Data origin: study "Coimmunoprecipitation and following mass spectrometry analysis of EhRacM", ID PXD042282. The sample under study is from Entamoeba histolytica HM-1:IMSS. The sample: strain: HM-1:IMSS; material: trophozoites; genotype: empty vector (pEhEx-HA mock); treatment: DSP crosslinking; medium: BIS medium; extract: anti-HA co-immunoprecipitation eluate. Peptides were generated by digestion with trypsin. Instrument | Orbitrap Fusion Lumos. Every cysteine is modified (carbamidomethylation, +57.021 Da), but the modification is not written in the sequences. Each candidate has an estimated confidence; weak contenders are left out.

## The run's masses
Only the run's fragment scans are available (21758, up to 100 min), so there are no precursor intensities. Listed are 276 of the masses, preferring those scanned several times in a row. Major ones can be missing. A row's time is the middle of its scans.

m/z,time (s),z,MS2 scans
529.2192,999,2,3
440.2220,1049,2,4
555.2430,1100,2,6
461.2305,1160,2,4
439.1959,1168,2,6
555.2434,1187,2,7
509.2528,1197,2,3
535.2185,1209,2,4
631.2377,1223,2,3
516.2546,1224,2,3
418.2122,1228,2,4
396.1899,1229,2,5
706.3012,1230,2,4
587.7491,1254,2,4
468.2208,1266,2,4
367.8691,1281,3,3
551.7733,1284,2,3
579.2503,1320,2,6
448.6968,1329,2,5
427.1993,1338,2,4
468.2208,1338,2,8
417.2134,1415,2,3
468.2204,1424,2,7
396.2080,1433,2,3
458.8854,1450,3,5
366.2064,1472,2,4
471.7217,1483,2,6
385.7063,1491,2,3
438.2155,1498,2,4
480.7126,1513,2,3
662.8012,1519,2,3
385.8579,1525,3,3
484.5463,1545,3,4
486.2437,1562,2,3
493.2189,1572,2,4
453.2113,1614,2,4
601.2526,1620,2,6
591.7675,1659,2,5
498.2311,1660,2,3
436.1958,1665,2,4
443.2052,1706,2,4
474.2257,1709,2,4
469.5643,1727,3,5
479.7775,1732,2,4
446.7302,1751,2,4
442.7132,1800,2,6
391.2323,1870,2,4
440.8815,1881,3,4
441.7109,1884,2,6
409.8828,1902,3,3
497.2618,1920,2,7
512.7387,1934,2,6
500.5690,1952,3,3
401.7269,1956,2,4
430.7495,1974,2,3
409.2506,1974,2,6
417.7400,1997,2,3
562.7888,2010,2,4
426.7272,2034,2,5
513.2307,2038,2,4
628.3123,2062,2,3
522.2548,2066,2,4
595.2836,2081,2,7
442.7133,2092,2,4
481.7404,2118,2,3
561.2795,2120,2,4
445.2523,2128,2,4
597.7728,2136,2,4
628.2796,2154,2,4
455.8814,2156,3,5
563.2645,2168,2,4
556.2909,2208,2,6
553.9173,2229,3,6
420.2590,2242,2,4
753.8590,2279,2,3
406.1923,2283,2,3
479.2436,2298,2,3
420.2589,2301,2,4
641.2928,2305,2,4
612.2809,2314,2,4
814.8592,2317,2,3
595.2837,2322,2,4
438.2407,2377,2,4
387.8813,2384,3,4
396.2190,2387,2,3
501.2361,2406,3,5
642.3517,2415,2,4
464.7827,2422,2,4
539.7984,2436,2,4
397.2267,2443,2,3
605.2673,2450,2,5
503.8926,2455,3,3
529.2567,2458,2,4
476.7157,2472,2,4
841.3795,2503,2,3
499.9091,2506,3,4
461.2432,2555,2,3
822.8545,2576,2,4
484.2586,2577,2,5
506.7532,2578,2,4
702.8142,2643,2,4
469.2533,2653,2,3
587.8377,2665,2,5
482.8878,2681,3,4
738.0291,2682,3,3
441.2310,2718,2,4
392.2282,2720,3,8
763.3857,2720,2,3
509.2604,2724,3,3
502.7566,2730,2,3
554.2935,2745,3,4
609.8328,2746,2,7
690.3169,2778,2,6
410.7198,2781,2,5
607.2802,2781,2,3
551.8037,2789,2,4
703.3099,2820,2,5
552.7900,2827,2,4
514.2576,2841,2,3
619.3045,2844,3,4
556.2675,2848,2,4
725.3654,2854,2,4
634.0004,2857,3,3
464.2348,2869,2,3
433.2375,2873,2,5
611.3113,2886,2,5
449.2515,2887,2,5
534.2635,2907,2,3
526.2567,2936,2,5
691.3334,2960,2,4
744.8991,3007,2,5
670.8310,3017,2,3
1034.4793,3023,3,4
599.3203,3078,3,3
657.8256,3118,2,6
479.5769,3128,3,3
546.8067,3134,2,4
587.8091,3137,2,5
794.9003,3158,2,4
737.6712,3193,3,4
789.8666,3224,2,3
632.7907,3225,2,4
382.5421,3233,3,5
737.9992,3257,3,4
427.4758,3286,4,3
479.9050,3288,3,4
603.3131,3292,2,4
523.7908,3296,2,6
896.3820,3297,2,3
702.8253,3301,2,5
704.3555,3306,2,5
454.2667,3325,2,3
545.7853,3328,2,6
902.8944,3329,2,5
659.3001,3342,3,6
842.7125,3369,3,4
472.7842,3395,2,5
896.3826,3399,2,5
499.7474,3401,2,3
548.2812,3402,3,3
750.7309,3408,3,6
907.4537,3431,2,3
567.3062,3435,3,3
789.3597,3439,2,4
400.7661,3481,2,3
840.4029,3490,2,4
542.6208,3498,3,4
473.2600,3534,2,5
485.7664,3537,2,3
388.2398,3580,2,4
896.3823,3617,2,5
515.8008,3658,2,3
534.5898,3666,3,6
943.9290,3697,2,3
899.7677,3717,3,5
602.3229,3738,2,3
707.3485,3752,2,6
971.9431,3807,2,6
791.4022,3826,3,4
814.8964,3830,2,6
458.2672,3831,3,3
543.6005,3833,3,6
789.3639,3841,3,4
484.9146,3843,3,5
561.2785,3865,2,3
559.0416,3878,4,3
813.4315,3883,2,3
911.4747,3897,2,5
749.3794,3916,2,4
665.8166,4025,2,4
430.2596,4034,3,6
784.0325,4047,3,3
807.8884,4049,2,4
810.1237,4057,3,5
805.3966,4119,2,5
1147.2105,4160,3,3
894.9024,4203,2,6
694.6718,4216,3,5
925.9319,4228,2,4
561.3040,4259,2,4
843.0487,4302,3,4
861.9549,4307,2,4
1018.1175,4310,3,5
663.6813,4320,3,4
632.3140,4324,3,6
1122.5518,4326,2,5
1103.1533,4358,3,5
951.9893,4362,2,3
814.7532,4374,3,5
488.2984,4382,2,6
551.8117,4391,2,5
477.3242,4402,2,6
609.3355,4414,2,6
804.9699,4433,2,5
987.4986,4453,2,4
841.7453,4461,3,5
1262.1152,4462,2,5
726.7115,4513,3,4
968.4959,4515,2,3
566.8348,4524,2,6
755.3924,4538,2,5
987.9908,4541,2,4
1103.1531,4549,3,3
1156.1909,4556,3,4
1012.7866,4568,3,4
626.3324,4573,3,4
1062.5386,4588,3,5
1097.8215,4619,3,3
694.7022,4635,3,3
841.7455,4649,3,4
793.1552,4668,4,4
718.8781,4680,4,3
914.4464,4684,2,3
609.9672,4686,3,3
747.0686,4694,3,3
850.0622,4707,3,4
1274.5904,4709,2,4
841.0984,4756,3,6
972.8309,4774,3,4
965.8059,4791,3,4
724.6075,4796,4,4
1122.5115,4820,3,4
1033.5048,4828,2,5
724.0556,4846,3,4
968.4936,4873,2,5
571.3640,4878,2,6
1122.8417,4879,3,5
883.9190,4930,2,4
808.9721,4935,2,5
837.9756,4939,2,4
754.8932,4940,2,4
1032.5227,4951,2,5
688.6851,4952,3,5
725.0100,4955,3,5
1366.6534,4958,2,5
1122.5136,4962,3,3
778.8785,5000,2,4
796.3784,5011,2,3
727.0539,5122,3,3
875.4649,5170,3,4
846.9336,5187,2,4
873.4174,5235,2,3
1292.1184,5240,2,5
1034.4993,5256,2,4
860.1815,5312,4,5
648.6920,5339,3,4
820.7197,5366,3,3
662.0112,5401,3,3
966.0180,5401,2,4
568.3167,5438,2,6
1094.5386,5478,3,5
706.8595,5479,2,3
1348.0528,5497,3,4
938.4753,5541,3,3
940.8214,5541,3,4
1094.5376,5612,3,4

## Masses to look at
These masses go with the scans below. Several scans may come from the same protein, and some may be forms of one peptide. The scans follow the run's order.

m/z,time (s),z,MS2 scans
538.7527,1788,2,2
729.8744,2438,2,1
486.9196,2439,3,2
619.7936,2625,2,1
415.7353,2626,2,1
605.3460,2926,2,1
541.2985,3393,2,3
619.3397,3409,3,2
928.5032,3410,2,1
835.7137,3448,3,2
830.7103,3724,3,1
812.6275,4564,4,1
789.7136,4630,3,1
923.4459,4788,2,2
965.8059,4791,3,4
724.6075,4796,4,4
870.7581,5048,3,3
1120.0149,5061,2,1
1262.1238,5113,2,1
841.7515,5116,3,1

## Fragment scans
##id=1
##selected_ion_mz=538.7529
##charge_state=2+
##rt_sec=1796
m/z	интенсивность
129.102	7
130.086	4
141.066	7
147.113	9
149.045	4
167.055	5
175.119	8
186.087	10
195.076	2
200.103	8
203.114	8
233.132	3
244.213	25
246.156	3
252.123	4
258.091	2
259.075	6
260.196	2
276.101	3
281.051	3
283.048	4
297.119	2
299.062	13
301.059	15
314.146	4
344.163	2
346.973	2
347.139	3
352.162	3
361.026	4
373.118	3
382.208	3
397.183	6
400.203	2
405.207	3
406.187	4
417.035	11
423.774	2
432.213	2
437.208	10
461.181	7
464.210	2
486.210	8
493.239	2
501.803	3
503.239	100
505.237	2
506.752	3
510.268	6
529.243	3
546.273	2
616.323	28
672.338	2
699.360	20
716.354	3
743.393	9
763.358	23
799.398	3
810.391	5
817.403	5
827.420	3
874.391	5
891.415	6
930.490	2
Peptide call: GGAQM[Oxidation]IPCAR, high, 99%
From: Elongation factor 2 (EHI_166810, B1N306)
Peak labels:
175.12 → y1
186.09 → b3
200.10 → int(AQ)
246.16 → y2
258.09 → int(PC)
276.10 → int(QM[Oxidation])
297.12 → b4-NH3
314.15 → b4
347.14 → int(AQM[Oxidation])
397.18 → b5-CH4SO
406.19 → y3
461.18 → b5
486.21 → y4-NH3
503.24 → y4
506.75 → prec-CH4SO++
510.27 → b6-CH4SO
616.32 → y5
699.36 → y6-CH4SO
763.36 → y6
827.42 → y7-CH4SO
874.39 → y7-NH3
891.42 → y7

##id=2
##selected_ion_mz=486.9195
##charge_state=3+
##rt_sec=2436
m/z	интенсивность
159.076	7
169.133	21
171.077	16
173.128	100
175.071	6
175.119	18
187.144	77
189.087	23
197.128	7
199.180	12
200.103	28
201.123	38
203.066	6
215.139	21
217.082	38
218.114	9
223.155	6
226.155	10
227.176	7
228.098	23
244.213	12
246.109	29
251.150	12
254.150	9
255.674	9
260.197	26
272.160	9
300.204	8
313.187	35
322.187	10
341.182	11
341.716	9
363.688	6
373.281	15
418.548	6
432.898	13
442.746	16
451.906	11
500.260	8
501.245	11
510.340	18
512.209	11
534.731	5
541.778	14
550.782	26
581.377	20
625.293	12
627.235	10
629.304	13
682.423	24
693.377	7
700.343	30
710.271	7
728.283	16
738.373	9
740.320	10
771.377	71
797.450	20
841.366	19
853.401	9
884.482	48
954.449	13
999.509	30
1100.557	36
Peptide call: SGTITDSDTAHIIK, high, 99%
From: Elongation factor 2 (EHI_166810, B1N306)
Peak labels:
187.14 → y3++
218.11 → a3
228.10 → b3-H2O
246.11 → b3
254.15 → int(GTI-H2O)
255.67 → y4++
260.20 → y2
272.16 → int(GTI)
322.19 → int(AHI)
341.18 → b4-H2O
341.72 → y6++
373.28 → y3
442.75 → y8++
500.26 → y9++
510.34 → y4
534.73 → b11-H2O++
541.78 → y10-H2O++
550.78 → y10++
581.38 → y5
682.42 → y6
797.45 → y7
884.48 → y8
999.51 → y9
1100.56 → y10

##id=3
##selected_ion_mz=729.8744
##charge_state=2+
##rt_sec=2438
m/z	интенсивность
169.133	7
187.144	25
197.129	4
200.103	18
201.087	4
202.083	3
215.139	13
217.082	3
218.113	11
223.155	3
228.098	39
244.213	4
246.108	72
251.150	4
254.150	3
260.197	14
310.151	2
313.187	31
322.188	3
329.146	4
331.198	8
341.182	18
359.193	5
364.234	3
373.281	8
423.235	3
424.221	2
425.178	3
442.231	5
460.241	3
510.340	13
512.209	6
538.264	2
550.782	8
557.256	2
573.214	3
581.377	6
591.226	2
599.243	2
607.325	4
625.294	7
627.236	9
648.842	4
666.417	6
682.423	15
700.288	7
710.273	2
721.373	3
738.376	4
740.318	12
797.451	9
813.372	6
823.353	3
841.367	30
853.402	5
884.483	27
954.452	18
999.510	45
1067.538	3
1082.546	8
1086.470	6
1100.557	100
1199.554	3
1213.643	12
The same neutral mass as scan 2, in a different charge state and at about the same time. Recurring here: scan 2's y4, y5, y6, y7, y8, y9, y10 and y10++.
Peptide call: SGTITDSDTAHIIK, high, 99%
From: Elongation factor 2 (EHI_166810, B1N306)
Peak labels:
187.14 → int(TI-CO)
197.13 → int(TI-H2O)
215.14 → int(TI)
217.08 → int(TD)
218.11 → a3
223.16 → int(HI-CO)
228.10 → b3-H2O
246.11 → b3
251.15 → int(HI)
260.20 → y2
310.15 → int(TAH)
322.19 → int(AHI)
331.20 → a4
341.18 → b4-H2O
359.19 → b4
364.23 → int(HII)
373.28 → y3
423.24 → int(TAHI)
425.18 → int(DTAH)
442.23 → b5-H2O
460.24 → b5
510.34 → y4
550.78 → y10++
557.26 → b6-H2O
581.38 → y5
607.33 → y11++
648.84 → y12-H2O++
682.42 → y6
797.45 → y7
884.48 → y8
999.51 → y9
1082.55 → y10-H2O
1086.47 → b11
1100.56 → y10
1199.55 → b12
1213.64 → y11

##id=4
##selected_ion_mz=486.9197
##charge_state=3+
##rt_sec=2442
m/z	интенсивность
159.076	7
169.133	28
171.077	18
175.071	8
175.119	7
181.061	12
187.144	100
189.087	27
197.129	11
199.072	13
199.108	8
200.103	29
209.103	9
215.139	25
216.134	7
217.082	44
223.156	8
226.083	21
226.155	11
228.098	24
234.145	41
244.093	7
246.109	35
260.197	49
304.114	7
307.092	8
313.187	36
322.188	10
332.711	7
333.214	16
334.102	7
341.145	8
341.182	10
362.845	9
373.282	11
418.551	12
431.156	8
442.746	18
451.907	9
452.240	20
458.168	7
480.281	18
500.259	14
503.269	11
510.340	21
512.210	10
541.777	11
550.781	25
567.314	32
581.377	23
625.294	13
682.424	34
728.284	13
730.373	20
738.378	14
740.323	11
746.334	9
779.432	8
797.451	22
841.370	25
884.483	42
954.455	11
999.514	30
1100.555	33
The same precursor as scan 2 and at about the same time. Shared peaks include that scan's y6, y7, y8, y8++, y9, y9++, y10 and y10++.
Peptide call: SGTITDSDTAHIIK, high, 99%
From: Elongation factor 2 (EHI_166810, B1N306)
Peak labels:
159.08 → int(GT)
187.14 → y3++
189.09 → int(TD-CO)
197.13 → int(TI-H2O)
199.07 → int(TD-H2O)
209.10 → int(AH)
215.14 → int(TI)
217.08 → int(TD)
228.10 → b3-H2O
246.11 → b3
260.20 → y2
304.11 → int(TDS)
322.19 → int(AHI)
332.71 → y6-H2O++
341.18 → b4-H2O
373.28 → y3
442.75 → y8++
500.26 → y9++
510.34 → y4
541.78 → y10-H2O++
550.78 → y10++
581.38 → y5
682.42 → y6
797.45 → y7
884.48 → y8
999.51 → y9
1100.56 → y10
Probably co-isolated: ENYSFVSK, 2+, precursor 487.23. Ions: y2 234.15, b2 244.09, y3 333.21, y4 480.28, y5 567.31, y6 730.37, b6 740.32

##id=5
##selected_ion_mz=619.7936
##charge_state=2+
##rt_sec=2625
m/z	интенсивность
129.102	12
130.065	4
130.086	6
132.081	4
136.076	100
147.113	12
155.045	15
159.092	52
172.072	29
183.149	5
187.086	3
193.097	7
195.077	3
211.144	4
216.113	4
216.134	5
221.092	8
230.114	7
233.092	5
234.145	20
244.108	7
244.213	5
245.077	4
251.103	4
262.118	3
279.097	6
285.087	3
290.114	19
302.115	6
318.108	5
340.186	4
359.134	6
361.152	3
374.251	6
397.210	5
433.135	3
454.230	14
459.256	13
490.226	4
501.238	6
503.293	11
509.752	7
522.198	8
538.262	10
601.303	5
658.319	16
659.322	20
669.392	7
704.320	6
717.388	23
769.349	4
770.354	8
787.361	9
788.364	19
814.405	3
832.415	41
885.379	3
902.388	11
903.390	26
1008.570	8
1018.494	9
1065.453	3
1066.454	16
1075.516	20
Peptide call: YGWDVDEARK, high, 99%
From: Elongation factor 2 (EHI_166810, B1N306)
Peak labels:
129.10 → y1-H2O
130.09 → y1-NH3
136.08 → Imm-Y
147.11 → y1
159.09 → Imm-W
193.10 → a2
216.11 → int(GW-CO)
221.09 → b2
244.11 → int(GW)
245.08 → int(DE)
302.12 → int(WD)
359.13 → int(GWD)
374.25 → y3
501.24 → y8-NH3++
503.29 → y4
509.75 → y8++
522.20 → b4
538.26 → y9++
717.39 → y6
814.41 → y7-H2O
832.42 → y7
1018.49 → y8
1075.52 → y9
Probably co-isolated: GNYDEGFGYSK, 2+, precursor 618.76. Ions: b2 172.07, y2 234.15, y3 397.21, y4 454.23, y6 658.32, y7 787.36, y8 902.39, y9 1065.45

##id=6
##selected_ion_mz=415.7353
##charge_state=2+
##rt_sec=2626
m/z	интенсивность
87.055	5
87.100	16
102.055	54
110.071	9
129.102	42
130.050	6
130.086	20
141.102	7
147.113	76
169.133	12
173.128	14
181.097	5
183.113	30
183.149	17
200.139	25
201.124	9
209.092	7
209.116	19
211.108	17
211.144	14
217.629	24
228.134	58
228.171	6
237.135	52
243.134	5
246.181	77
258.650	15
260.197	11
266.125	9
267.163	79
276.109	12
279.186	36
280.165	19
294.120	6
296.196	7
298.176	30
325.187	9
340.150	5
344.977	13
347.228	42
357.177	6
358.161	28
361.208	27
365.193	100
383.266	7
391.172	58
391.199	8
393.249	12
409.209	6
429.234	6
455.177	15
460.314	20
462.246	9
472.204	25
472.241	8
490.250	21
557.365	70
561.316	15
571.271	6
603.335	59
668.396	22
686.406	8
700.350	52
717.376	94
Peptide call: INLEDVK, high, 98%
From: Elongation factor 2 (EHI_166810, B1N306)
Peak labels:
87.06 → Imm-N
102.06 → Imm-E
129.10 → y1-H2O
130.09 → y1-NH3
147.11 → y1
200.14 → a2
211.11 → b2-NH3
228.13 → b2
228.17 → y2-H2O
246.18 → y2
340.15 → int(LED-H2O)
357.18 → int(NLE)
358.16 → int(LED)
361.21 → y3
472.20 → int(NLED)
472.24 → y4-H2O
490.25 → y4
603.34 → y5
700.35 → y6-NH3
717.38 → y6
Probably co-isolated: VHQPVEPLSIK, 3+, precursor 416.24. Ions: b2 237.14, y2 260.20, y3 347.23, b3 365.19, y4 460.31, b4 462.25, y5 557.37, b5 561.32, y6 686.41

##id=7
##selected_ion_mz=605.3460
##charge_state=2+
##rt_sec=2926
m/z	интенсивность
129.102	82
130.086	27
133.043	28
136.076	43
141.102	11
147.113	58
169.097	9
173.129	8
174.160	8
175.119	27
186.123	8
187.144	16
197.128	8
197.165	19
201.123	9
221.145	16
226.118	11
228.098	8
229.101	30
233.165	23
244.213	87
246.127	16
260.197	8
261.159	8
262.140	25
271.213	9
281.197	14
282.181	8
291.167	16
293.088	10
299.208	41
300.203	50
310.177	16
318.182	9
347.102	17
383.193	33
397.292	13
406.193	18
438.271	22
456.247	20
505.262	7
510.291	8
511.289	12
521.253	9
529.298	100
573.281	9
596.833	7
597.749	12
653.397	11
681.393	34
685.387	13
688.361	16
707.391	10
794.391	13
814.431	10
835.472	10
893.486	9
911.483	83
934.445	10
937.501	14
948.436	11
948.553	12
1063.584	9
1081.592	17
Peptide call: KGLPEGVPGLDK, high, 99%
From: Elongation factor 2 (EHI_166810, B1N306)
Peak labels:
129.10 → y1-H2O
130.09 → y1-NH3
147.11 → y1
169.10 → b2-NH3
186.12 → b2
197.13 → int(VP)
262.14 → y2
271.21 → a3
281.20 → b3-H2O
282.18 → b3-NH3
299.21 → b3
383.19 → int(PEGV)
456.25 → y9++
511.29 → y5-H2O
529.30 → y5
596.83 → prec-NH3++
653.40 → a7
681.39 → b7
685.39 → y7
814.43 → y8
835.47 → b9
911.48 → y9
948.55 → b10
1063.58 → b11
1081.59 → y11

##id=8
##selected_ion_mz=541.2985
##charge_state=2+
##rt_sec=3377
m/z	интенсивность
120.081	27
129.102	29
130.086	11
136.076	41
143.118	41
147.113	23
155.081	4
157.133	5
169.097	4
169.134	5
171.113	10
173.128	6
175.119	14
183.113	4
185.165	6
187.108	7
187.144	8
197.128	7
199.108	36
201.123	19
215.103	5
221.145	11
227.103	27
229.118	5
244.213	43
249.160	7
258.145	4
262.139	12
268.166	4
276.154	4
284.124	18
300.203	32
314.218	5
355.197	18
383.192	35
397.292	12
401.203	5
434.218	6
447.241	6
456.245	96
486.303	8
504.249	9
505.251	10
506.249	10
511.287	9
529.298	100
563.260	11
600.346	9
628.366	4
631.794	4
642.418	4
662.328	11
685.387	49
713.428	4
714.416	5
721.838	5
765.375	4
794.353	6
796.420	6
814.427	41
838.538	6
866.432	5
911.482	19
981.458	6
Relative to scan 7, this peptide measures about 128.10 Da lighter. Recurring here: that scan's y1, y2, y5, y7, y8, y9 and y9++. Shifted by that mass: scan 7's b3 to 171.11 (b2 here).
Peptide call: GLPEGVPGLDK, high, 99%
From: Elongation factor 2 (EHI_166810, B1N306)
Peak labels:
129.10 → y1-H2O
130.09 → y1-NH3
143.12 → a2
147.11 → y1
155.08 → int(PG)
169.13 → int(VP-CO)
171.11 → b2
197.13 → int(VP)
199.11 → int(PE-CO)
201.12 → int(LD-CO)
227.10 → int(PE)
229.12 → int(LD)
262.14 → y2
268.17 → b3
284.12 → int(PEG)
383.19 → int(PEGV)
447.24 → y9-H2O++
456.25 → y9++
511.29 → y5-H2O
529.30 → y5
628.37 → y6
685.39 → y7
796.42 → y8-H2O
814.43 → y8
911.48 → y9

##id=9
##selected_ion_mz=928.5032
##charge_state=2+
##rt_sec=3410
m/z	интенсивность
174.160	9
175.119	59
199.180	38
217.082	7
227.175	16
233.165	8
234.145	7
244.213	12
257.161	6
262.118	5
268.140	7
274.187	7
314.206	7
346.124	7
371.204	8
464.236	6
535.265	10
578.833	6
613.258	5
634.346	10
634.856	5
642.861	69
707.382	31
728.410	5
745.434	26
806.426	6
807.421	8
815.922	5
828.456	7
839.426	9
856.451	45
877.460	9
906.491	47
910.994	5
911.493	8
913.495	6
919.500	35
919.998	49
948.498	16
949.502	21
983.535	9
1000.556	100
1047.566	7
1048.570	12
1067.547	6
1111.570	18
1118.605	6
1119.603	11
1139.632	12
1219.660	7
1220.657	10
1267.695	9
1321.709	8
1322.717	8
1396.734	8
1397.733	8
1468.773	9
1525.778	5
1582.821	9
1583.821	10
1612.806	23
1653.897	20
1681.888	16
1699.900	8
Peptide call: IISEEQRPGTPLFNVR, high, 99%
From: Elongation factor 2 (EHI_166810, B1N306)
Peak labels:
175.12 → y1
199.18 → a2
217.08 → int(SE)
227.18 → b2
257.16 → y2-NH3
262.12 → int(FN)
274.19 → y2
314.21 → b3
346.12 → int(SEE)
371.20 → y3-NH3
578.83 → y10++
634.35 → y11-NH3++
642.86 → y11++
707.38 → y12++
728.41 → y6-NH3
745.43 → y6
828.46 → a7
839.43 → b7-NH3
856.45 → b7
919.50 → prec-H2O++
920.00 → prec-NH3++
983.54 → y9-NH3
1000.56 → y9
1111.57 → b10
1139.63 → y10-NH3
1267.70 → y11-NH3
1321.71 → b12
1322.72 → b12 isotope
1396.73 → y12-NH3
1397.73 → y12-NH3 isotope
1468.77 → b13
1525.78 → y13-NH3
1582.82 → b14
1583.82 → b14 isotope
1612.81 → y14-NH3
1653.90 → a15
1681.89 → b15
Probably co-isolated: IFNNM[Oxidation]TAVAATAVATESK, 2+, precursor 927.97. Ions: y2 234.15, y4 464.24, y8 806.43, y9 877.46, y10 948.50, y11 1047.57, y12 1118.61

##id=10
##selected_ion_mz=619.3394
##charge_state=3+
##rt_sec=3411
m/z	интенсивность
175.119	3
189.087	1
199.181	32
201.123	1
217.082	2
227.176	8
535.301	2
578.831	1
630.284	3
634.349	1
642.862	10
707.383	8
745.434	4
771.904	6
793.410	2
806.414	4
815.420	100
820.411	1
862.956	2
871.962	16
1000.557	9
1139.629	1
The same neutral mass as scan 9, in a different charge state and at about the same time. The peaks in common include scan 9's b2, y1, y6, y9, y10++, y11++ and y12++.
Peptide call: IISEEQRPGTPLFNVR, high, 99%
From: Elongation factor 2 (EHI_166810, B1N306)
Peak labels:
175.12 → y1
189.09 → int(SE-CO)
199.18 → a2
201.12 → int(IS)
217.08 → int(SE)
227.18 → b2
535.30 → y4
578.83 → y10++
634.35 → y11-NH3++
642.86 → y11++
707.38 → y12++
745.43 → y6
771.90 → y13++
806.41 → y14-H2O++
815.42 → y14++
862.96 → y15-H2O++
871.96 → y15++
1000.56 → y9
1139.63 → y10-NH3

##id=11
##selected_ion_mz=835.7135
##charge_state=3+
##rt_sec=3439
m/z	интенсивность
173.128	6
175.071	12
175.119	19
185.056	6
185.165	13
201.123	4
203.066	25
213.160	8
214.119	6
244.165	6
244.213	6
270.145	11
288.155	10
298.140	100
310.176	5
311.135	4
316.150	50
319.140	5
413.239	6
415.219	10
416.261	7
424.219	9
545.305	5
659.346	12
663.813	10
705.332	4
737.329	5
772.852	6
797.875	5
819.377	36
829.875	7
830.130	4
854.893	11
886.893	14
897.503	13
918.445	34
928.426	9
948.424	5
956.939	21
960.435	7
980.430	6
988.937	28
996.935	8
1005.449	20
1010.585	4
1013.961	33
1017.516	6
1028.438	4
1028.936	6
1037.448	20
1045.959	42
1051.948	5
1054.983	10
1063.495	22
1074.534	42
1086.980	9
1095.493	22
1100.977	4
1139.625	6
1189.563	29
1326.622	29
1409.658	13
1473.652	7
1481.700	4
Peptide call: DSIVNGFNNAM[Oxidation]HDGVVCNEQIR, high, 99%
From: Elongation factor 2 (EHI_166810, B1N306)
Peak labels:
173.13 → int(SI-CO)
175.07 → a2
175.12 → y1
185.06 → b2-H2O
185.17 → int(IV-CO)
201.12 → int(SI)
203.07 → b2
213.16 → int(IV)
214.12 → int(VN)
288.16 → a3
298.14 → b3-H2O
316.15 → b3
319.14 → int(NGF)
415.22 → b4
416.26 → y3
545.31 → y4
659.35 → y5
663.81 → y11++
705.33 → y12-CH4SO++
737.33 → y12++
772.85 → y13++
797.88 → y14-CH4SO++
819.38 → y6
829.88 → y14++
854.89 → y15-CH4SO++
886.89 → y15++
918.45 → y7
928.43 → y16-CH4SO++
956.94 → y17-CH4SO++
960.44 → y16++
980.43 → y17-NH3++
988.94 → y17++
1013.96 → y18-CH4SO++
1017.52 → y8
1037.45 → y18-NH3++
1045.96 → y18++
1063.50 → y19-CH4SO++
1074.53 → y9
1086.98 → y19-NH3++
1095.49 → y19++
1189.56 → y10
1326.62 → y11
1409.66 → y12-CH4SO
1473.65 → y12

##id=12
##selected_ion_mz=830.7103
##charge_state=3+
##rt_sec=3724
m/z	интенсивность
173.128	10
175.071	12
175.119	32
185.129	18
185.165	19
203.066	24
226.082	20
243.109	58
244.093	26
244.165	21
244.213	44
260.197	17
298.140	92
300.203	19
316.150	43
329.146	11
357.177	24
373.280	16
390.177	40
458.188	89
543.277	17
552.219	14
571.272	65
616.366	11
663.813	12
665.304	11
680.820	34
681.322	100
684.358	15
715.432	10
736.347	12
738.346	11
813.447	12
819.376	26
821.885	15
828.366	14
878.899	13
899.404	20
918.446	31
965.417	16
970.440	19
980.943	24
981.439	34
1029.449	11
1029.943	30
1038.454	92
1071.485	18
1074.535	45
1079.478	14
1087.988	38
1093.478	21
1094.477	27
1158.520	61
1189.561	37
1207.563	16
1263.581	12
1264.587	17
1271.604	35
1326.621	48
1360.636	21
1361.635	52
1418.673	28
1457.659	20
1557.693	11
Relative to scan 11, this peptide measures about 15.01 Da lighter. Recurring here: that scan's b3, y1, y6, y7, y9, y10, y11 and y11++. Moved by the same mass, divided by the ion's charge: scan 11's y18++ to 1038.45, y19++ to 1087.99.
Peptide call: DSIVN[Deamidated]GFNNAMHDGVVCNEQIR, fairly high, 90%
From: Elongation factor 2 (EHI_166810, B1N306)
Peak labels:
175.07 → a2
175.12 → y1
203.07 → b2
298.14 → b3-H2O
316.15 → b3
663.81 → y11++
819.38 → y6
878.90 → y15++
918.45 → y7
980.94 → y17++
981.44 → y17++ isotope
1029.45 → y18-H2O++
1029.94 → y18-NH3++
1038.45 → y18++
1074.54 → y9
1079.48 → y19-NH3++
1087.99 → y19++
1189.56 → y10
1326.62 → y11
1457.66 → y12

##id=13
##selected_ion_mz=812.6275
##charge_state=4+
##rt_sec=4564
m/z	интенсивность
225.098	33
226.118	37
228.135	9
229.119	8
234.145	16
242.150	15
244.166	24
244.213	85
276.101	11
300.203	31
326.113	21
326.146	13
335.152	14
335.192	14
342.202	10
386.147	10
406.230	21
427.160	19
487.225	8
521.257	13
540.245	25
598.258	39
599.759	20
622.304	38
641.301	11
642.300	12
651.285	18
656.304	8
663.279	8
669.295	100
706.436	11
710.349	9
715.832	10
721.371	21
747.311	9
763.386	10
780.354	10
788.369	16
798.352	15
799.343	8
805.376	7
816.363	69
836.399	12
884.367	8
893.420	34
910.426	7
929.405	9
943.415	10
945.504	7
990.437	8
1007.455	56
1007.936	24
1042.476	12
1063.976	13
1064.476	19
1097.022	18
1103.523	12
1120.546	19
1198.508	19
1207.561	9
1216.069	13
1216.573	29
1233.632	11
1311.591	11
Peptide call: SHTSGQAFPQCVFDHWQLLNGDVTDATSK via the M+1 peak, medium, 75%; or SHTSGQAFPQCVFDHWQ[Deamidated]LLNGDVTDATSK, very low, 10%; or SHTSGQAFPQ[Deamidated]CVFDHWQLLNGDVTDATSK, very low, 5%
From: Elongation factor 2 (EHI_166810, B1N306)
Peak labels, taking the likeliest candidate:
225.10 → b2
226.12 → int(PQ)
228.14 → int(LN)
234.15 → y2
242.15 → int(QL)
326.15 → b3
335.15 → b7++
335.19 → y3
386.15 → int(PQC)
406.23 → y4
521.26 → y5
598.26 → b6
622.30 → y6
641.30 → a7
642.30 → a7 isotope
651.29 → b7-H2O
669.30 → b7
721.37 → y7
747.31 → int(PQCVFD)
788.37 → a8
798.35 → b8-H2O
799.34 → b8-NH3
816.36 → b8
836.40 → y8
893.42 → y9
943.42 → b16++
990.44 → y10-NH3
1007.46 → y10
1063.98 → b18++
1064.48 → b18++ isotope
1103.52 → y19++
1120.55 → y11
1207.56 → y21-NH3++
1216.07 → y21++
1216.57 → y21++ isotope
1233.63 → y12

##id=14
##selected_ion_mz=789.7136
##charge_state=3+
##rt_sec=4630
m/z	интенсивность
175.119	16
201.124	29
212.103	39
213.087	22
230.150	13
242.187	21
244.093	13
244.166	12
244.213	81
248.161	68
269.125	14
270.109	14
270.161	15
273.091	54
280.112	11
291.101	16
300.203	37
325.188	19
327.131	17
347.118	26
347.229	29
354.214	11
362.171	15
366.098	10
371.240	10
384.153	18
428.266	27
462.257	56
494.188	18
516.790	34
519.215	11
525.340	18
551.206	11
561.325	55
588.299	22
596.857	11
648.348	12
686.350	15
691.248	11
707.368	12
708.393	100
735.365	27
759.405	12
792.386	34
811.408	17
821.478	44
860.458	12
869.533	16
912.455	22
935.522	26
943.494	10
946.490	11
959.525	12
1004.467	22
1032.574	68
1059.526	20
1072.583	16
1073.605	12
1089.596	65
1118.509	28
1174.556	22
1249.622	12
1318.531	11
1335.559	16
Peptide call: KIWCFGPDNCGPNLFVDVTK, high, 99%
From: Elongation factor 2 (EHI_166810, B1N306)
Peak labels:
201.12 → int(VT)
212.10 → int(PN)
213.09 → int(PD)
230.15 → y2-H2O
242.19 → b2
248.16 → y2
269.13 → int(GPN)
270.11 → int(GPD)
325.19 → int(PNL)
327.13 → int(PDN)
347.12 → int(WC)
347.23 → y3
362.17 → int(FVD)
384.15 → int(GPDN)
428.27 → b3
462.26 → y4
494.19 → int(WCF)
516.79 → y9++
551.21 → int(WCFG)
561.33 → y5
588.30 → b4
686.35 → int(PNLFVD)
707.37 → a5
708.39 → y6
735.37 → b5
792.39 → b6
821.48 → y7
935.52 → y8
1004.47 → b8
1032.57 → y9
1089.60 → y10
1118.51 → b9
1249.62 → y11
1318.53 → b11-NH3
1335.56 → b11

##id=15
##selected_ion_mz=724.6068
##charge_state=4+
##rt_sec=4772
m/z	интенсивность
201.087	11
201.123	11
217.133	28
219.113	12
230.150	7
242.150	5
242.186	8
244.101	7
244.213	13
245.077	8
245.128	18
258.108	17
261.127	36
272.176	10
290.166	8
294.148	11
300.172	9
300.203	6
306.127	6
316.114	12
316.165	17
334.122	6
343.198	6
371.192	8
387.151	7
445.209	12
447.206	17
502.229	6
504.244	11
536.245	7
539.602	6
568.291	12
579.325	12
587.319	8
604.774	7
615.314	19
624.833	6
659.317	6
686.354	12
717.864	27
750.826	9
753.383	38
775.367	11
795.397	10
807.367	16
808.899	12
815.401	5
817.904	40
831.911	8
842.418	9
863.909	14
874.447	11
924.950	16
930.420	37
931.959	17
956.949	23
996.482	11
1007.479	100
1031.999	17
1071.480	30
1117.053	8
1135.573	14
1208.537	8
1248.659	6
Peptide call: AFPFAEGLAEDIEAGEIKPDTDFKER, high, 99%
From: Elongation factor 2 (EHI_166810, B1N306)
Peak labels:
201.09 → int(AE)
217.13 → int(FP-CO)
219.11 → b2
242.15 → int(GLA)
242.19 → int(IK)
245.08 → int(ED)
245.13 → int(FP)
258.11 → int(AEG)
290.17 → y4++
316.11 → int(AED)
316.17 → b3
371.19 → int(AEGL)
387.15 → int(EAGE)
445.21 → int(PFAE)
447.21 → y7-NH3++
502.23 → int(PFAEG)
504.24 → y8++
568.29 → y9++
579.33 → y4
615.31 → int(PFAEGL)
624.83 → y10++
717.86 → y12++
753.38 → y13++
795.40 → y6
808.90 → y14-H2O++
815.40 → b8-H2O
817.90 → y14++
874.45 → y15++
931.96 → y16++
996.48 → y17++
1007.48 → y8
1032.00 → y18++
1117.05 → y20++
1135.57 → y9
1248.66 → y10

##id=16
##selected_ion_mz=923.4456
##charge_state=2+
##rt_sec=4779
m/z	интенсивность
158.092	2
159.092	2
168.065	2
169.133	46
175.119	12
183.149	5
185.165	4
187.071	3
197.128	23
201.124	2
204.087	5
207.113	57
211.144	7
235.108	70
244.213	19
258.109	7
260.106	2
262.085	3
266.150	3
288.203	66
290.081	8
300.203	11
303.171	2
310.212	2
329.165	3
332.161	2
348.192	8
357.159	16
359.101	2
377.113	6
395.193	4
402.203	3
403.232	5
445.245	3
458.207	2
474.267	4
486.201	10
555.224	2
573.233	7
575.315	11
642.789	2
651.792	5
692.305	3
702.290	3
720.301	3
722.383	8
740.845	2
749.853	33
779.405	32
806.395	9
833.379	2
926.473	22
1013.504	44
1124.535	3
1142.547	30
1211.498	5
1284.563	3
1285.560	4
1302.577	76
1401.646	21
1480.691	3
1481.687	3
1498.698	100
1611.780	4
Peptide call: AYLPVCESFGFTADLR, high, 99%
From: Elongation factor 2 (EHI_166810, B1N306)
Peak labels:
158.09 → y1-NH3
169.13 → int(PV-CO)
175.12 → y1
183.15 → int(LP-CO)
187.07 → int(AD)
197.13 → int(PV)
207.11 → a2
211.14 → int(LP)
235.11 → b2
260.11 → int(VC)
262.09 → int(CE-CO)
288.20 → y2
290.08 → int(CE)
310.21 → int(LPV)
348.19 → b3
357.16 → int(PVC)
359.10 → int(CES-H2O)
377.11 → int(CES)
403.23 → y3
445.25 → b4
474.27 → y4
486.20 → int(PVCE)
573.23 → int(PVCES)
575.32 → y5
642.79 → y11-H2O++
651.79 → y11++
720.30 → int(PVCESF)
722.38 → y6
740.85 → y13-H2O++
749.85 → y13++
779.41 → y7
806.40 → y14++
833.38 → b7
926.47 → y8
1013.50 → y9
1124.54 → y10-H2O
1142.55 → y10
1284.56 → y11-H2O
1285.56 → y11-NH3
1302.58 → y11
1401.65 → y12
1480.69 → y13-H2O
1481.69 → y13-H2O isotope
1498.70 → y13
1611.78 → y14

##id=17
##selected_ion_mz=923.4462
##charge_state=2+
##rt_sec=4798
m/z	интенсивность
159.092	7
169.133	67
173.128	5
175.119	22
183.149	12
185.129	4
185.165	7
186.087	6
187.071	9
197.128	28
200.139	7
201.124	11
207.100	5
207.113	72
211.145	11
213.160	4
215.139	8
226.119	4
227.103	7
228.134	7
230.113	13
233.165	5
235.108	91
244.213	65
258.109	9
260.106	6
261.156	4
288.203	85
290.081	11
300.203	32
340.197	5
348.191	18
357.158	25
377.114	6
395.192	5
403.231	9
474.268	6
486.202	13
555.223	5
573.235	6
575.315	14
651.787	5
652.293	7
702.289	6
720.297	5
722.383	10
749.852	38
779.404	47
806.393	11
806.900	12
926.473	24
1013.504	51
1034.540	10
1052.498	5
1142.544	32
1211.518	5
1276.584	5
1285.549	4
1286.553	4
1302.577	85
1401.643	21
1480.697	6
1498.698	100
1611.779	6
The same precursor as scan 16 and at about the same time. Recurring here: that scan's y10, y11, y11++, y12, y13, y13++, y14 and y14++.
Peptide call: AYLPVCESFGFTADLR, high, 99%
From: Elongation factor 2 (EHI_166810, B1N306)
Peak labels:
169.13 → int(PV-CO)
175.12 → y1
183.15 → int(LP-CO)
187.07 → int(AD)
197.13 → int(PV)
207.11 → a2
211.15 → int(LP)
235.11 → b2
260.11 → int(VC)
288.20 → y2
290.08 → int(CE)
348.19 → b3
357.16 → int(PVC)
377.11 → int(CES)
403.23 → y3
474.27 → y4
486.20 → int(PVCE)
573.24 → int(PVCES)
575.32 → y5
651.79 → y11++
652.29 → y11++ isotope
720.30 → int(PVCESF)
722.38 → y6
749.85 → y13++
779.40 → y7
806.39 → y14++
806.90 → y14++ isotope
926.47 → y8
1013.50 → y9
1142.54 → y10
1285.55 → y11-NH3
1286.55 → y11-NH3 isotope
1302.58 → y11
1401.64 → y12
1480.70 → y13-H2O
1498.70 → y13
1611.78 → y14

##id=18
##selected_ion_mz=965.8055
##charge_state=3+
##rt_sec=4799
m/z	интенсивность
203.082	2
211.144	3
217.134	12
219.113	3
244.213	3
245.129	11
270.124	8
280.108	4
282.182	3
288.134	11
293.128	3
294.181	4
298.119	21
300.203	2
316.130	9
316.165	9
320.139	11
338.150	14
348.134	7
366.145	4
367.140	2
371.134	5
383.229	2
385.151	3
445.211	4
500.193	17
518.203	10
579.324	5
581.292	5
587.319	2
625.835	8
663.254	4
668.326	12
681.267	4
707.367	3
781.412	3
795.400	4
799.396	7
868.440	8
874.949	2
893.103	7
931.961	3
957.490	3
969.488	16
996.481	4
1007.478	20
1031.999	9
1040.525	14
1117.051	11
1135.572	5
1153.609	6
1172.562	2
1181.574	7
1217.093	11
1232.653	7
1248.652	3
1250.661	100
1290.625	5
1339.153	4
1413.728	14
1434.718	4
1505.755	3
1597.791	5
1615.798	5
Same neutral mass as scan 15, in a different charge state and at about the same time. Recurring here: that scan's y6, y8, y9, y10, y16++, y17++, y18++ and y20++.
Peptide call: AFPFAEGLAEDIEAGEIKPDTDFKER, high, 99%
From: Elongation factor 2 (EHI_166810, B1N306)
Peak labels:
219.11 → b2
316.17 → b3
445.21 → int(PFAE)
579.32 → y4
795.40 → y6
893.10 → y24+++
931.96 → y16++
996.48 → y17++
1007.48 → y8
1032.00 → y18++
1117.05 → y20++
1135.57 → y9
1172.56 → y21-H2O++
1181.57 → y21++
1217.09 → y22++
1248.65 → y10
1290.63 → y23++
1339.15 → y24++
1434.72 → y12
1505.76 → y13

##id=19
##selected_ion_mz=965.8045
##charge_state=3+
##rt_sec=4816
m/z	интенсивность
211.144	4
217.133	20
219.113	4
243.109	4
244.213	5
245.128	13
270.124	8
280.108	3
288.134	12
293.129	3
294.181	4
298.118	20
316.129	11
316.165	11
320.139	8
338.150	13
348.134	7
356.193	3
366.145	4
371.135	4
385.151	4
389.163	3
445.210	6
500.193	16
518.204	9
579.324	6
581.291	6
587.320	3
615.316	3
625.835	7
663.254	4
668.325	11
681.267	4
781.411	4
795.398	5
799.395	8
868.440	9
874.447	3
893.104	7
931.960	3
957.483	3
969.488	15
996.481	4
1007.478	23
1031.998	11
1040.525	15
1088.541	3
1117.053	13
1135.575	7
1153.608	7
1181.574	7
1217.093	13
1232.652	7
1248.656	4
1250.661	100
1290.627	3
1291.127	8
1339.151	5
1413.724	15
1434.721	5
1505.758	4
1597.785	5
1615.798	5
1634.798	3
Same precursor as scan 18 and at about the same time. Recurring here: that scan's y17++, y18++, y20++, y21++, y22++, y23++, y24++ and y24+++.
Peptide call: AFPFAEGLAEDIEAGEIKPDTDFKER, high, 99%
From: Elongation factor 2 (EHI_166810, B1N306)
Peak labels:
219.11 → b2
316.17 → b3
445.21 → int(PFAE)
579.32 → y4
615.32 → int(PFAEGL)
795.40 → y6
874.45 → y15++
893.10 → y24+++
931.96 → y16++
996.48 → y17++
1007.48 → y8
1032.00 → y18++
1088.54 → y19++
1117.05 → y20++
1135.58 → y9
1181.57 → y21++
1217.09 → y22++
1248.66 → y10
1290.63 → y23++
1291.13 → y23++ isotope
1339.15 → y24++
1434.72 → y12
1505.76 → y13
1634.80 → y14

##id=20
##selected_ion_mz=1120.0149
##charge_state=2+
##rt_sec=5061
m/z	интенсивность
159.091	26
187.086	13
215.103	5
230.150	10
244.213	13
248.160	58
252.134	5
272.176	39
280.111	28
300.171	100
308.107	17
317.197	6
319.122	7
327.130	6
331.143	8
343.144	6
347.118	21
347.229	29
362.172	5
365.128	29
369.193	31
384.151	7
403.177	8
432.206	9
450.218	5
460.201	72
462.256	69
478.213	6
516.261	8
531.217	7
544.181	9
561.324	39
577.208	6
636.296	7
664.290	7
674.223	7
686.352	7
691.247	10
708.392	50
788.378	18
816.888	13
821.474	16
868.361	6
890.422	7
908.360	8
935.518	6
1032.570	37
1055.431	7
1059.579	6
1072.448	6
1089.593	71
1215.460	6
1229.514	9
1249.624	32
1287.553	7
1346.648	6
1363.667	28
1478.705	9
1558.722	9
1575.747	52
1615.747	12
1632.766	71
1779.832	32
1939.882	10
Against scan 14, this peptide measures about 128.10 Da lighter. Shared peaks include that scan's y4, y5, y6, y7, y8, y9, y10 and y11. Moved by the same mass: that scan's b3 to 300.17 (b2 here), b4 to 460.20 (b3 here), b6 to 664.29 (b5 here).
Peptide call: IWCFGPDNCGPNLFVDVTK, high, 99%
From: Elongation factor 2 (EHI_166810, B1N306)
Peak labels:
159.09 → Imm-W
215.10 → int(VD)
230.15 → y2-H2O
248.16 → y2
272.18 → a2
280.11 → int(CF-CO)
300.17 → b2
308.11 → int(CF)
319.12 → int(WC-CO)
327.13 → int(PDN)
347.12 → int(WC)
347.23 → y3
362.17 → int(FVD)
365.13 → int(CFG)
384.15 → int(GPDN)
432.21 → a3
460.20 → b3
462.26 → y4
544.18 → int(PDNCG)
561.32 → y5
636.30 → a5
664.29 → b5
686.35 → int(PNLFVD)
708.39 → y6
788.38 → y14++
816.89 → y15++
821.47 → y7
890.42 → y16++
935.52 → y8
1032.57 → y9
1089.59 → y10
1249.62 → y11
1346.65 → y12-NH3
1363.67 → y12
1478.71 → y13
1558.72 → y14-NH3
1575.75 → y14
1615.75 → y15-NH3
1632.77 → y15
1779.83 → y16
1939.88 → y17

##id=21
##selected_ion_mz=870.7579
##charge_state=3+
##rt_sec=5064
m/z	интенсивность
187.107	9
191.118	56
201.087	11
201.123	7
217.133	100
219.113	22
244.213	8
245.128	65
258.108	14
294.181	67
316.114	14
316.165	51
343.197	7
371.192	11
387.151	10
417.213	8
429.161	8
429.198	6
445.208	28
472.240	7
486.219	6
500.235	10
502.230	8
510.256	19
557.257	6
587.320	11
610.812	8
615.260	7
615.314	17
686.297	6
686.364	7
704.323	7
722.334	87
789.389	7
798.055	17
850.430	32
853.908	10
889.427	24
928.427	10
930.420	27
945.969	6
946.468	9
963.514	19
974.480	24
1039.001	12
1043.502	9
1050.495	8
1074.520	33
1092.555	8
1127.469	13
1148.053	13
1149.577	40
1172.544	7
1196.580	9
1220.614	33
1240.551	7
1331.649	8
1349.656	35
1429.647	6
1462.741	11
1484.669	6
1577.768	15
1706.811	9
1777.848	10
Compared with scan 19, the neutral mass is about 285.14 Da lighter. Shared peaks include scan 19's b2 and b3. Moved by the same mass: scan 19's y4 to 294.18 (y2 here), y6 to 510.26 (y4 here), y8 to 722.33 (y6 here), y9 to 850.43 (y7 here), y10 to 963.51 (y8 here).
Peptide call: AFPFAEGLAEDIEAGEIKPDTDFK, high, 99%
From: Elongation factor 2 (EHI_166810, B1N306)
Peak labels:
191.12 → a2
201.09 → int(AE)
217.13 → int(FP-CO)
219.11 → b2
245.13 → int(FP)
258.11 → int(AEG)
294.18 → y2
316.11 → int(AED)
316.17 → b3
371.19 → int(AEGL)
387.15 → int(EAGE)
429.16 → int(PDTD)
429.20 → int(LAED)
445.21 → int(PFAE)
502.23 → int(PFAEG)
510.26 → y4
610.81 → y11++
615.31 → int(PFAEGL)
704.32 → y6-H2O
722.33 → y6
789.39 → y14++
798.06 → y22+++
850.43 → y7
853.91 → y15++
889.43 → y16++
945.97 → y17++
946.47 → y17++ isotope
963.51 → y8
974.48 → y18++
1039.00 → y19++
1074.52 → y20++
1092.56 → y9
1148.05 → y21++
1149.58 → y10
1196.58 → y22++
1220.61 → y11
1331.65 → y12-H2O
1349.66 → y12
1462.74 → y13
1577.77 → y14
1706.81 → y15
1777.85 → y16

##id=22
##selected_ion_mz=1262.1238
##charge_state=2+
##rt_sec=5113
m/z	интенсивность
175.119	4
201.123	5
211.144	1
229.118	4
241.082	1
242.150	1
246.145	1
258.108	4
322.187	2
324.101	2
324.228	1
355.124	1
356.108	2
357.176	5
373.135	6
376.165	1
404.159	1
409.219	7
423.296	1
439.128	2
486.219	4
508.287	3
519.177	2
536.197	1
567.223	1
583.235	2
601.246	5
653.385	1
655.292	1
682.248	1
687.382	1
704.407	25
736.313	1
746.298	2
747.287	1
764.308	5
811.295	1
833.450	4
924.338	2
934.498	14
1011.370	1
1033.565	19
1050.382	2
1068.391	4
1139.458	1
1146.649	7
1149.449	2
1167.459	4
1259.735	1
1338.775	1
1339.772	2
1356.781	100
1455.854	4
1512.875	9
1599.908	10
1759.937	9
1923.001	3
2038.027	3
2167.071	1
Peptide call: DLQEDYCSGVPLIVTEPVVSFR, high, 99%
From: Elongation factor 2 (EHI_166810, B1N306)
Peak labels:
175.12 → y1
201.12 → a2
211.14 → int(PL)
229.12 → b2
242.15 → int(LQ)
258.11 → int(QE)
322.19 → y2
324.10 → int(YC)
324.23 → int(PLI)
355.12 → int(QED-H2O)
357.18 → b3
373.14 → int(QED)
404.16 → int(CSGV)
409.22 → y3
423.30 → int(VPLI)
439.13 → int(DYC)
486.22 → b4
508.29 → y4
536.20 → int(QEDY)
583.24 → b5-H2O
601.25 → b5
653.39 → int(PLIVTE)
687.38 → y6-NH3
704.41 → y6
736.31 → a6
746.30 → b6-H2O
747.29 → b6-NH3
764.31 → b6
833.45 → y7
924.34 → b7
934.50 → y8
1011.37 → b8
1033.57 → y9
1050.38 → b9-H2O
1068.39 → b9
1139.46 → a10
1146.65 → y10
1149.45 → b10-H2O
1167.46 → b10
1259.74 → y11
1338.78 → y12-H2O
1339.77 → y12-H2O isotope
1356.78 → y12
1455.85 → y13
1512.88 → y14
1599.91 → y15
1759.94 → y16
1923.00 → y17
2038.03 → y18
2167.07 → y19

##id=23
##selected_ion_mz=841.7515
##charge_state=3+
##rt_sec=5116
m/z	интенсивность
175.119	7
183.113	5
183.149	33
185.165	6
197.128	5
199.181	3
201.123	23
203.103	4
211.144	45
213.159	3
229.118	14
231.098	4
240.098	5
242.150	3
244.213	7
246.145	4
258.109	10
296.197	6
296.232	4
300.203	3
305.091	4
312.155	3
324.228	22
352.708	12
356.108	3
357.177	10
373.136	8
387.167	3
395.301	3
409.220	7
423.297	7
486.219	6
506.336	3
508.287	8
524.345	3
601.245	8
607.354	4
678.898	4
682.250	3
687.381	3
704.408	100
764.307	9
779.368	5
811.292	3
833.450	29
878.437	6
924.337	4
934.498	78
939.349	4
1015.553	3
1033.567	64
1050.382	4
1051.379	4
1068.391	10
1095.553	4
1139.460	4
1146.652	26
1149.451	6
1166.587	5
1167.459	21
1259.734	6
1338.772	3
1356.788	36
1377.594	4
Same neutral mass as scan 22, in a different charge state and at about the same time. Recurring here: scan 22's y4, y6, y7, y8, y9, y10, y11 and y12.
Peptide call: DLQEDYCSGVPLIVTEPVVSFR, high, 99%
From: Elongation factor 2 (EHI_166810, B1N306)
Peak labels:
175.12 → y1
183.15 → int(PL-CO)
185.17 → int(IV-CO)
197.13 → int(VP)
201.12 → a2
203.10 → int(TE-CO)
211.14 → int(PL)
213.16 → int(IV)
229.12 → b2
231.10 → int(TE)
240.10 → int(QE-H2O)
242.15 → int(LQ)
258.11 → int(QE)
296.20 → int(PVV)
305.09 → int(CSG)
324.23 → int(PLI)
352.71 → y6++
357.18 → b3
373.14 → int(QED)
409.22 → y3
423.30 → int(VPLI)
486.22 → b4
508.29 → y4
524.35 → int(PLIVT)
601.25 → b5
607.35 → y5
678.90 → y12++
687.38 → y6-NH3
704.41 → y6
764.31 → b6
833.45 → y7
924.34 → b7
934.50 → y8
1015.55 → y9-H2O
1033.57 → y9
1050.38 → b9-H2O
1051.38 → b9-H2O isotope
1068.39 → b9
1139.46 → a10
1146.65 → y10
1149.45 → b10-H2O
1167.46 → b10
1259.73 → y11
1338.77 → y12-H2O
1356.79 → y12
1377.59 → b12

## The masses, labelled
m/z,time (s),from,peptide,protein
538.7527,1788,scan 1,GGAQM[Oxidation]IPCAR,Elongation factor 2 (B1N306)
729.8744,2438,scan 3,SGTITDSDTAHIIK,Elongation factor 2 (B1N306)
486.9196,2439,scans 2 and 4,SGTITDSDTAHIIK,Elongation factor 2 (B1N306)
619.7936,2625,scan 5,YGWDVDEARK,Elongation factor 2 (B1N306)
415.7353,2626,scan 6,INLEDVK,Elongation factor 2 (B1N306)
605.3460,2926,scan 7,KGLPEGVPGLDK,Elongation factor 2 (B1N306)
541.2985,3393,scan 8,GLPEGVPGLDK,Elongation factor 2 (B1N306)
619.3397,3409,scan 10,IISEEQRPGTPLFNVR,Elongation factor 2 (B1N306)
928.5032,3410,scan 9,IISEEQRPGTPLFNVR,Elongation factor 2 (B1N306)
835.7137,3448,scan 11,DSIVNGFNNAM[Oxidation]HDGVVCNEQIR,Elongation factor 2 (B1N306)
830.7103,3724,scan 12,DSIVN[Deamidated]GFNNAMHDGVVCNEQIR,Elongation factor 2 (B1N306)
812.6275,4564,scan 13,SHTSGQAFPQCVFDHWQLLNGDVTDATSK via the M+1 peak (modification uncertain),Elongation factor 2 (B1N306)
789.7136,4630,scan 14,KIWCFGPDNCGPNLFVDVTK,Elongation factor 2 (B1N306)
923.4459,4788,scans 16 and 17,AYLPVCESFGFTADLR,Elongation factor 2 (B1N306)
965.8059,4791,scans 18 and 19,AFPFAEGLAEDIEAGEIKPDTDFKER,Elongation factor 2 (B1N306)
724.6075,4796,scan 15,AFPFAEGLAEDIEAGEIKPDTDFKER,Elongation factor 2 (B1N306)
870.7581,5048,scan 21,AFPFAEGLAEDIEAGEIKPDTDFK,Elongation factor 2 (B1N306)
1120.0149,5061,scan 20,IWCFGPDNCGPNLFVDVTK,Elongation factor 2 (B1N306)
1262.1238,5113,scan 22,DLQEDYCSGVPLIVTEPVVSFR,Elongation factor 2 (B1N306)
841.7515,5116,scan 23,DLQEDYCSGVPLIVTEPVVSFR,Elongation factor 2 (B1N306)

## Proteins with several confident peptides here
- Scans 1, 2, 3, 4, 5, 6, 7, 8, 9, 10, 11, 12, 13, 14, 15, 16, 17, 18, 19, 20, 21, 22 and 23: 15 peptides of Elongation factor 2 (EHI_166810, B1N306). These scans cover residues 464-477, 542-563, 589-614, 622-650, 660-681, 685-691, 733-742, 786-846 and 858-869 of its 874 residues.